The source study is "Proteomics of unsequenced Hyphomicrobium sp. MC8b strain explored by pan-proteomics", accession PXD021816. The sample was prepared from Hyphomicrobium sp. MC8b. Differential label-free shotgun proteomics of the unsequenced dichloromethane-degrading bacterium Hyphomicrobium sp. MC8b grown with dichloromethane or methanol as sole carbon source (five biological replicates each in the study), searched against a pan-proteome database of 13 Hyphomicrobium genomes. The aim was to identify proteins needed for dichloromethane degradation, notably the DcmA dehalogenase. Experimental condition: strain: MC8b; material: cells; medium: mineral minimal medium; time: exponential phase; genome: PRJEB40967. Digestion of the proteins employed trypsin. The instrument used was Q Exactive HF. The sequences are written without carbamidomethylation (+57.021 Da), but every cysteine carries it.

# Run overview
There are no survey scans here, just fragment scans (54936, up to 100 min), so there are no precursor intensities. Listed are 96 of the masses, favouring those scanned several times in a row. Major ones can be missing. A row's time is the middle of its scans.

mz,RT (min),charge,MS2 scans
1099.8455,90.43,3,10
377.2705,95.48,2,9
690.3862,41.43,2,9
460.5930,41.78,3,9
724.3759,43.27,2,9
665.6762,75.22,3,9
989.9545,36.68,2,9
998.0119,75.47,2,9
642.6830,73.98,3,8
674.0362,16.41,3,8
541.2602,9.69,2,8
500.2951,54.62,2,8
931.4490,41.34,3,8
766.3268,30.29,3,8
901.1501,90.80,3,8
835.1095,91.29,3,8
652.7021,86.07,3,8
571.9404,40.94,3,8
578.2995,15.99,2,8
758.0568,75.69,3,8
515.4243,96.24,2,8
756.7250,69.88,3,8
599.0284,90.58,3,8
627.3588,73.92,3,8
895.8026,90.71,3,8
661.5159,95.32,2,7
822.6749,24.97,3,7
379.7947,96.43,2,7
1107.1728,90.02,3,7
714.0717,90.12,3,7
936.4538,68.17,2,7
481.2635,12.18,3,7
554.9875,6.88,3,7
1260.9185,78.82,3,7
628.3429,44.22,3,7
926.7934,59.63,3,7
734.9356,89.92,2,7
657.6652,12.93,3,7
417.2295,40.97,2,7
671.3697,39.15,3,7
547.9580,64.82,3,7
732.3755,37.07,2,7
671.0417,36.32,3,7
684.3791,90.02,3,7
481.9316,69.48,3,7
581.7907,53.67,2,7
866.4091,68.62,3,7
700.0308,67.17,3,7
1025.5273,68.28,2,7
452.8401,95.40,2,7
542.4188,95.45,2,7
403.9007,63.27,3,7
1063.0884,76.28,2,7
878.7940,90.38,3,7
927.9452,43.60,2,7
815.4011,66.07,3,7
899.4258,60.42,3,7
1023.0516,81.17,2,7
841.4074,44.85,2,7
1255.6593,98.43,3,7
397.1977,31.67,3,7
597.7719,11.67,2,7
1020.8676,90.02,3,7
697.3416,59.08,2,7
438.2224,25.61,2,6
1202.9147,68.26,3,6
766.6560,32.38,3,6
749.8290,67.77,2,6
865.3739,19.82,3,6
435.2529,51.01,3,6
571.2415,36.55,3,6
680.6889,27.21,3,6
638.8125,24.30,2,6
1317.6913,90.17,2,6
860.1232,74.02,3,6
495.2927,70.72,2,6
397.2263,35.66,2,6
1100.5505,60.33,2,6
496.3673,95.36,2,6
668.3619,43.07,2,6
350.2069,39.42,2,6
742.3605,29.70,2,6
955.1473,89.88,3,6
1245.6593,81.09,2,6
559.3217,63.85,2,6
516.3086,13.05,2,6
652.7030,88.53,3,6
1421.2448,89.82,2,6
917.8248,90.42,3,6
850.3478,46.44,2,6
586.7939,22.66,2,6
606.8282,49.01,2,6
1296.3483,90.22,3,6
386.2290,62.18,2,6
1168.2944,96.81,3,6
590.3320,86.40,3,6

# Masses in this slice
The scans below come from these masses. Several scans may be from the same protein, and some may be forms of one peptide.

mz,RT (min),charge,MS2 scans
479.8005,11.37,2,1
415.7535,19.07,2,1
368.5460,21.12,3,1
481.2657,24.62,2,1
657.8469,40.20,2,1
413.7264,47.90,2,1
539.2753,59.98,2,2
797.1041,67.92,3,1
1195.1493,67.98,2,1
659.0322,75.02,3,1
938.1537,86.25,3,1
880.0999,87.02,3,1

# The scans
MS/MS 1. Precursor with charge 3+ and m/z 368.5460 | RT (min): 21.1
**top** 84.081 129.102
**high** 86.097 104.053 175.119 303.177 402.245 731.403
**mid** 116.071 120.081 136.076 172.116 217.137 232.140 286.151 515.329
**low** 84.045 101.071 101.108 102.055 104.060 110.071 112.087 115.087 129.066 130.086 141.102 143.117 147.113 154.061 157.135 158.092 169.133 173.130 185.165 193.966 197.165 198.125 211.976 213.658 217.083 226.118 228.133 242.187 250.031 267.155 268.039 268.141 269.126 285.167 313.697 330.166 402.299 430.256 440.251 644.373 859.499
Fragment annotation: immonium E-H2O at 84.045; immonium K-NH3 at 84.081; immonium L/I at 86.097; immonium Q at 101.071; immonium K at 101.108; immonium E at 102.055; immonium M at 104.053; immonium R-NH3 at 112.087; y1-NH3 at 158.092; y1 at 175.119; int(SE) at 217.083; a2 at 217.137; int(VQ) at 228.133; int(IK) at 242.187; y2-H2O at 285.167; y2-NH3 at 286.151; y2 at 303.177; int(SEL) at 330.166; y3 at 402.245; y7²⁺ at 430.256; y4 at 515.329; y5 at 644.373; y6 at 731.403; y7 at 859.499
Possible identities:
  MIKSELVQR (0.99)
Source protein: Integration host factor subunit beta (ihfB, A0A1I7MV23, Hyphomicrobium facile)

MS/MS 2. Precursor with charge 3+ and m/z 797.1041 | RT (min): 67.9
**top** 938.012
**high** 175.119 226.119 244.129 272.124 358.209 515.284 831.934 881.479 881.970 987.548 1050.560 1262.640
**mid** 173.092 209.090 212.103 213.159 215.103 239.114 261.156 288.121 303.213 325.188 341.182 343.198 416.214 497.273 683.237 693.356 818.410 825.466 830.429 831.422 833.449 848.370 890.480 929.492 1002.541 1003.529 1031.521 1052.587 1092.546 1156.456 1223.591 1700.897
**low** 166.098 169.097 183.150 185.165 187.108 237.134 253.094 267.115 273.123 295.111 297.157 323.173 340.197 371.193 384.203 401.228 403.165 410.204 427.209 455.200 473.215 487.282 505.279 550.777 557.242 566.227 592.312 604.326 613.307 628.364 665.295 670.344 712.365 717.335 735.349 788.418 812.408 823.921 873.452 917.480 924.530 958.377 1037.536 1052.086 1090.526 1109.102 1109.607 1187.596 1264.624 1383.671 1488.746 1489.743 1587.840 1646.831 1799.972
Fragment annotation: b2 at 173.092; y1 at 175.119; y2-NH3 at 273.123; b3 at 288.121; int(DKV) at 343.198; int(PFR) at 401.228; b4 at 416.214; b5-H2O at 497.273; b5 at 515.284; int(PFRPD) at 613.307; b6 at 628.364; y7 at 788.418; y14²⁺ at 831.934; y15²⁺ at 881.479; y16-NH3²⁺ at 929.492; y16²⁺ at 938.012; y17²⁺ at 987.548; y9 at 1050.560; y19²⁺ at 1109.102; y19²⁺ M+1 at 1109.607; y11 at 1262.640
Possible identities:
  TADKVIVPFRPDYVSQLAVDR (0.99)
Source protein: Cellulose biosynthesis protein BcsQ (SAMN04488557_0875, A0A1I7MZP0, Hyphomicrobium facile)

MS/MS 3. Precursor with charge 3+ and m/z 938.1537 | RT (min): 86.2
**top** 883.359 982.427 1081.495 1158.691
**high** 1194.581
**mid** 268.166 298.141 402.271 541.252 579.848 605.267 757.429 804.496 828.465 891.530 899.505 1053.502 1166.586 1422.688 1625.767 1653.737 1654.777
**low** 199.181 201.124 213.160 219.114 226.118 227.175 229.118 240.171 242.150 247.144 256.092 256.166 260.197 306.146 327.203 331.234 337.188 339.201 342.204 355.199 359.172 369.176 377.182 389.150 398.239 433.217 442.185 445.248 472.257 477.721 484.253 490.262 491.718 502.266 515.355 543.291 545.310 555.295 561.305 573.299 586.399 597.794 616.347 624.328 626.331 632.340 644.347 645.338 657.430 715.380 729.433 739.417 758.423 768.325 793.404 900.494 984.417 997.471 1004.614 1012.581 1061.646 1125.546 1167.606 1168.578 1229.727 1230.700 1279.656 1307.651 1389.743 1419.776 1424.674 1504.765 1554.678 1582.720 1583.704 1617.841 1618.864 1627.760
Fragment annotation: int(IL-CO) at 199.181; int(LS) at 201.124; int(VI) at 213.160; int(FA) at 219.114; int(APG) at 226.118; int(IL) at 227.175; int(LD) at 229.118; int(AAL) at 256.166; y2 at 260.197; int(PGL) at 268.166; int(SFA) at 306.146; int(AALA) at 327.203; y3 at 331.234; int(APGL) at 339.201; int(ILD) at 342.204; int(PGLS) at 355.199; int(SFAA) at 377.182; int(LDC) at 389.150; y4 at 402.271; b3 at 433.217; b7²⁺ at 442.185; b8²⁺ at 491.718; int(PGLSF) at 502.266; y5 at 515.355; b9²⁺ at 541.252; y12²⁺ at 579.848; y6 at 586.399; b10²⁺ at 597.794; b5 at 605.267; y7 at 657.430; b6 at 768.325; y8 at 804.496; b7 at 883.359; y9 at 891.530; b8 at 982.427; y10 at 1004.614; a9 at 1053.502; y11 at 1061.646; b9 at 1081.495; y12 at 1158.691; a10 at 1166.586; b10 at 1194.581; y13 at 1229.727; b11 at 1307.651; y14 at 1389.743; b12 at 1422.688; b13 at 1582.720
Possible identities:
  RFEGDYDVVILDCAPGLSFAALAALK via the M+1 peak (0.99)
Source protein: Cellulose biosynthesis protein BcsQ (SAMN04488557_0875, A0A1I7MZP0, Hyphomicrobium facile)

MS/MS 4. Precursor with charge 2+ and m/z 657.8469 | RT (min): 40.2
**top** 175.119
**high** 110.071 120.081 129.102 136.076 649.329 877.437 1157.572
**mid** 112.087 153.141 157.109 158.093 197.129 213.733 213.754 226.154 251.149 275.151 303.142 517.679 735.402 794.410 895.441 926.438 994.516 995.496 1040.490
Fragment annotation: immonium R-NH3 at 112.087; immonium Y at 136.076; y1-H2O at 157.109; y1-NH3 at 158.093; y1 at 175.119; b2-NH3 at 303.142; y6 at 735.402; b7 at 877.437; y7 at 895.441; y8 at 994.516; b8 at 1040.490; y9 at 1157.572
Possible identities:
  RYVCLANYVR via the M+1 peak (0.99)
Source protein: Cellulose biosynthesis protein BcsQ (SAMN04488557_0875, A0A1I7MZP0, Hyphomicrobium facile)

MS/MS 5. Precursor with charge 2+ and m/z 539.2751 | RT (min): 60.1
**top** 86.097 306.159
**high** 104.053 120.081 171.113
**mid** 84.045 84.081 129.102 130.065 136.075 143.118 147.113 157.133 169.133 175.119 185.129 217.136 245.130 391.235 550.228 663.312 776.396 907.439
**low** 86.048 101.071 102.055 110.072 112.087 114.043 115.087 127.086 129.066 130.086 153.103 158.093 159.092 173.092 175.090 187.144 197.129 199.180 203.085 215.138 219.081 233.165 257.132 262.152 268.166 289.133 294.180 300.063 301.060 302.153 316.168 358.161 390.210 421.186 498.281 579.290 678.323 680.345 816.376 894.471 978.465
Fragment annotation: immonium E-H2O at 84.045; immonium L/I at 86.097; immonium E at 102.055; immonium M at 104.053; immonium R-NH3 at 112.087; a2 at 143.118; b2-H2O at 153.103; y1-NH3 at 158.093; b2 at 171.113; int(AM-CO) at 175.090; y1 at 175.119; int(AM) at 203.085; int(ML-CO) at 217.136; int(ML) at 245.130; y2-NH3 at 289.133; b3 at 302.153; y2 at 306.159; int(AML) at 316.168; int(IED) at 358.161; y3 at 421.186; y4 at 550.228; y5 at 663.312; y6 at 776.396; y7 at 907.439; y8 at 978.465
Possible identities:
  VAMLIEDMR (0.99)
Source protein: Cellulose biosynthesis protein BcsQ (SAMN04488557_0875, A0A1I7MZP0, Hyphomicrobium facile)

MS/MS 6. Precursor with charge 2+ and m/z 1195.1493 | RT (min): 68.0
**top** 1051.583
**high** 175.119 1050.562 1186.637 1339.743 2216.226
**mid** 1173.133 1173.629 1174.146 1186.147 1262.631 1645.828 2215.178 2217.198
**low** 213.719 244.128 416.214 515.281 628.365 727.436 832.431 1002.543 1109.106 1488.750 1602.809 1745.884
Same neutral mass as scan 2, in a different charge state and at about the same time. Shared peaks include scan 2's b4, b5, b6, y1, y9, y11 and y19²⁺.
Fragment annotation: y1 at 175.119; int(DK) at 244.128; b4 at 416.214; b5 at 515.281; b6 at 628.365; b7 at 727.436; y9 at 1050.562; y18²⁺ at 1051.583; y19²⁺ at 1109.106; precursor-H2O²⁺ at 1186.147; precursor-NH3²⁺ at 1186.637; y11 at 1262.631; b12 at 1339.743; y14-NH3 at 1645.828; b20 at 2215.178; y19 at 2217.198
Possible identities:
  TADKVIVPFRPDYVSQLAVDR (0.90)
Source protein: Cellulose biosynthesis protein BcsQ (SAMN04488557_0875, A0A1I7MZP0, Hyphomicrobium facile)

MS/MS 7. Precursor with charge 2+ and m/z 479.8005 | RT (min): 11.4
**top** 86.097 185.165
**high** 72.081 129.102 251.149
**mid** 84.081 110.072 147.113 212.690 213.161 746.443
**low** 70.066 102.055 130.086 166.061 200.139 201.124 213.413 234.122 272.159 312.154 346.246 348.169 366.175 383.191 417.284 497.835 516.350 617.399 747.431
Fragment annotation: immonium V at 72.081; immonium K-NH3 at 84.081; immonium L/I at 86.097; immonium E at 102.055; y1-H2O at 129.102; y1-NH3 at 130.086; y1 at 147.113; a2 at 185.165; int(AK) at 200.139; int(TV) at 201.124; b2 at 213.161; int(TVA) at 272.159; y3 at 346.246; y4 at 417.284; y5 at 516.350; y6 at 617.399; y7 at 746.443
Possible identities:
  LVETVAAKK (0.99)
Source protein: Cellulose biosynthesis protein BcsQ (SAMN04488557_0875, A0A1I7MZP0, Hyphomicrobium facile)

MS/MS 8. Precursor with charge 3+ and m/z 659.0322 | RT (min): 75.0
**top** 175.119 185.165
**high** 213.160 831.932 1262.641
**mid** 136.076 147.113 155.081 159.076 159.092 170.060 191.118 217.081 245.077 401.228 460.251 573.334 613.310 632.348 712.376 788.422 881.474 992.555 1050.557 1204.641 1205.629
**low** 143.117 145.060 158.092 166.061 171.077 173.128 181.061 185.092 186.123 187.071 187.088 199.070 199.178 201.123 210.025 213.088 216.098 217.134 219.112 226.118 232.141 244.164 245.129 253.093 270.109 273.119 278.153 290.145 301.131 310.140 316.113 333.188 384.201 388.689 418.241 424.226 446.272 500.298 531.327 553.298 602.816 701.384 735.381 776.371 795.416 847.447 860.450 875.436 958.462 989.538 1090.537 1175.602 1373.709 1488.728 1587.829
Fragment annotation: immonium Y at 136.076; y1-NH3 at 158.092; y1 at 175.119; int(PD-CO) at 185.092; a2 at 185.165; int(PD) at 213.088; b2 at 213.160; int(SQ) at 216.098; int(PF-CO) at 217.134; int(PF) at 245.129; y2-NH3 at 273.119; y2 at 290.145; int(PFR) at 401.228; y4 at 460.251; int(VPFR) at 500.298; y5 at 573.334; int(PFRPD) at 613.310; int(PFRPDY) at 776.371; y7 at 788.422; y14²⁺ at 831.932; y15²⁺ at 881.474; y9 at 1050.557; y11 at 1262.641
Possible identities:
  VIVPFRPDYVSQLAVDR via the M+1 peak (0.99)
Source protein: Cellulose biosynthesis protein BcsQ (SAMN04488557_0875, A0A1I7MZP0, Hyphomicrobium facile)

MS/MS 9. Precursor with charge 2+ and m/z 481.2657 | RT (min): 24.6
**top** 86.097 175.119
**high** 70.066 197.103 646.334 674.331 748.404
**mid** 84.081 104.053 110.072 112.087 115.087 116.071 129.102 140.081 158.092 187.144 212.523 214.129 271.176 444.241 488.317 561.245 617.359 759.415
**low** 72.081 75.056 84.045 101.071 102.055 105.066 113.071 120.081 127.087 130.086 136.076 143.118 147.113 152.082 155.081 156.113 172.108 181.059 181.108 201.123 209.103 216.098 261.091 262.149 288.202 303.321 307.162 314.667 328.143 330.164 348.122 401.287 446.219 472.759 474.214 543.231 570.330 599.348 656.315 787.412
Fragment annotation: immonium E-H2O at 84.045; immonium L/I at 86.097; immonium E at 102.055; immonium M at 104.053; immonium R-NH3 at 112.087; y1-NH3 at 158.092; y1 at 175.119; b2-NH3 at 197.103; int(SL) at 201.123; b2 at 214.129; int(ME) at 261.091; y2-NH3 at 271.176; y2 at 288.202; b3-NH3 at 328.143; int(ESL) at 330.164; int(MES) at 348.122; y3 at 401.287; y7-NH3²⁺ at 444.241; a4 at 446.219; precursor-NH3²⁺ at 472.759; b4 at 474.214; y4 at 488.317; b5-H2O at 543.231; b5 at 561.245; y5-H2O at 599.348; y5 at 617.359; a6 at 646.334; b6-H2O at 656.315; b6 at 674.331; y6 at 748.404; a7 at 759.415; b7 at 787.412
Possible identities:
  GRMESLIR (0.99)
Source protein: Cellulose biosynthesis protein BcsQ (SAMN04488557_0875, A0A1I7MZP0, Hyphomicrobium facile)

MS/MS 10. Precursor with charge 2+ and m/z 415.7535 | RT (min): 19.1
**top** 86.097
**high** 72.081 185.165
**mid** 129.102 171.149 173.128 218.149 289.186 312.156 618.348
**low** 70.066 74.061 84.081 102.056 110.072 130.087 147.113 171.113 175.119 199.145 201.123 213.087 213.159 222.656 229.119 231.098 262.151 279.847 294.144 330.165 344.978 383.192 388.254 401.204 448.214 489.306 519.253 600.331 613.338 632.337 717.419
Against scan 7, this peptide measures about 128.09 Da lighter. Shared peaks include that scan's b2 and y1. Shifted by that mass: that scan's y3 to 218.149 (y2 here), y4 to 289.186 (y3 here), y5 to 388.254 (y4 here), y6 to 489.306 (y5 here), y7 to 618.348 (y6 here).
Fragment annotation: immonium V at 72.081; immonium T at 74.061; immonium K-NH3 at 84.081; immonium L/I at 86.097; immonium E at 102.056; y1-H2O at 129.102; y1-NH3 at 130.087; y1 at 147.113; int(VA) at 171.113; a2 at 185.165; y2-NH3 at 201.123; int(ET-H2O) at 213.087; b2 at 213.159; y2 at 218.149; int(VE) at 229.119; int(ET) at 231.098; y3 at 289.186; int(VET-H2O) at 312.156; int(VET) at 330.165; y4 at 388.254; int(ETVA) at 401.204; y5 at 489.306; y6-H2O at 600.331; y6 at 618.348; y7 at 717.419
Possible identities:
  LVETVAAK (0.99)
Source protein: Cellulose biosynthesis protein BcsQ (SAMN04488557_0875, A0A1I7MZP0, Hyphomicrobium facile)

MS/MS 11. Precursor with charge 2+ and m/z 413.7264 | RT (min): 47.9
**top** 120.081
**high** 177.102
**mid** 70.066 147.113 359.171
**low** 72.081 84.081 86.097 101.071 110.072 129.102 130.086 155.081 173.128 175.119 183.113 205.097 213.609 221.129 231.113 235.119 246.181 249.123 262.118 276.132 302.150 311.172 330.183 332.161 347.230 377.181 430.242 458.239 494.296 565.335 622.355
Fragment annotation: immonium V at 72.081; immonium K-NH3 at 84.081; immonium F at 120.081; y1-H2O at 129.102; y1-NH3 at 130.086; y1 at 147.113; a2 at 177.102; b2 at 205.097; int(FT-CO) at 221.129; int(FT-H2O) at 231.113; y2 at 246.181; int(FT) at 249.123; b3 at 262.118; int(FGA) at 276.132; y3 at 347.230; int(GAFT) at 377.181; y4 at 494.296; y5 at 565.335; y6 at 622.355
Possible identities:
  GFGAFTVK (0.99)
Source protein: Integration host factor subunit beta (ihfB, A0A1I7MV23, Hyphomicrobium facile)

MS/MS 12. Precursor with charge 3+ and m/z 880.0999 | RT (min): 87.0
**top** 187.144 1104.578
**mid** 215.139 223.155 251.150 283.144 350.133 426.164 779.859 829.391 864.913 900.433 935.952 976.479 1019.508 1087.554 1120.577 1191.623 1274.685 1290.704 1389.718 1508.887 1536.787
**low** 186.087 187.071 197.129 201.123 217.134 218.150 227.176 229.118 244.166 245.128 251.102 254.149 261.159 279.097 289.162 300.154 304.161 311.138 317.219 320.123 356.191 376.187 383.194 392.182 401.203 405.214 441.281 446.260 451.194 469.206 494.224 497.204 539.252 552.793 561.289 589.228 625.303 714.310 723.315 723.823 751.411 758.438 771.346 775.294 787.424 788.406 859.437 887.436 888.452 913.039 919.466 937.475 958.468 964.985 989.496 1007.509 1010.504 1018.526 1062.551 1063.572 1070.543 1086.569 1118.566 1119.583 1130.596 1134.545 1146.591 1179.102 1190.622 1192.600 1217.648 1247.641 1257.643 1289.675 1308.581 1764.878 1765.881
Fragment annotation: int(AN) at 186.087; int(AD) at 187.071; a2 at 187.144; b2-H2O at 197.129; y2-NH3 at 201.123; b2 at 215.139; y2 at 218.150; int(DL) at 229.118; int(DY-CO) at 251.102; int(LF) at 261.159; int(DY) at 279.097; int(YF-CO) at 283.144; int(IAD) at 300.154; int(YF) at 311.138; y3 at 317.219; int(FDG) at 320.123; int(ADY) at 350.133; int(DLF) at 376.187; b4-H2O at 383.194; int(YDL) at 392.182; b4 at 401.203; int(DYF) at 426.164; int(ADYF) at 497.204; int(FYDL) at 539.252; y10²⁺ at 552.793; int(DYFY) at 589.228; int(PANARD) at 625.303; y6 at 751.411; y8-NH3 at 919.466; y10-H2O at 1086.569; y10-NH3 at 1087.554; y10 at 1104.578; y11 at 1217.648; y12-NH3 at 1257.643; y12 at 1274.685; y13 at 1389.718; y14 at 1536.787; y16 at 1764.878; y16 M+1 at 1765.881
Possible identities:
  TIADYFYDLFDGIPANARDYVAK (0.99)
Source protein: Cellulose biosynthesis protein BcsQ (SAMN04488557_0875, A0A1I7MZP0, Hyphomicrobium facile)

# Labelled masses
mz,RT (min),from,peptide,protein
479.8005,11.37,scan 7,LVETVAAKK,Cellulose biosynthesis protein BcsQ (A0A1I7MZP0)
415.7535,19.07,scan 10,LVETVAAK,Cellulose biosynthesis protein BcsQ (A0A1I7MZP0)
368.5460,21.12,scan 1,MIKSELVQR,ihfB
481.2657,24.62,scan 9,GRMESLIR,Cellulose biosynthesis protein BcsQ (A0A1I7MZP0)
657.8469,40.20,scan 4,RYVCLANYVR via the M+1 peak,Cellulose biosynthesis protein BcsQ (A0A1I7MZP0)
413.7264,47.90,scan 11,GFGAFTVK,ihfB
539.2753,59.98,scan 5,VAMLIEDMR,Cellulose biosynthesis protein BcsQ (A0A1I7MZP0)
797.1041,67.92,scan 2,TADKVIVPFRPDYVSQLAVDR,Cellulose biosynthesis protein BcsQ (A0A1I7MZP0)
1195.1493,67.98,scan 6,TADKVIVPFRPDYVSQLAVDR,Cellulose biosynthesis protein BcsQ (A0A1I7MZP0)
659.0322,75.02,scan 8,VIVPFRPDYVSQLAVDR via the M+1 peak,Cellulose biosynthesis protein BcsQ (A0A1I7MZP0)
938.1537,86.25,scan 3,RFEGDYDVVILDCAPGLSFAALAALK via the M+1 peak,Cellulose biosynthesis protein BcsQ (A0A1I7MZP0)
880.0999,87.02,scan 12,TIADYFYDLFDGIPANARDYVAK,Cellulose biosynthesis protein BcsQ (A0A1I7MZP0)

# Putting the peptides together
- Scans 1 and 11: 2 peptides of Integration host factor subunit beta (ihfB, A0A1I7MV23, Hyphomicrobium facile). These scans cover residues 1-9 and 47-54 of its 98 residues.
- Scans 2, 3, 4, 5, 6, 7, 8, 9, 10 and 12: 9 peptides of Cellulose biosynthesis protein BcsQ (SAMN04488557_0875, A0A1I7MZP0, Hyphomicrobium facile). These scans cover residues 65-87, 138-201, 215-224 and 287-295 of its 302 residues.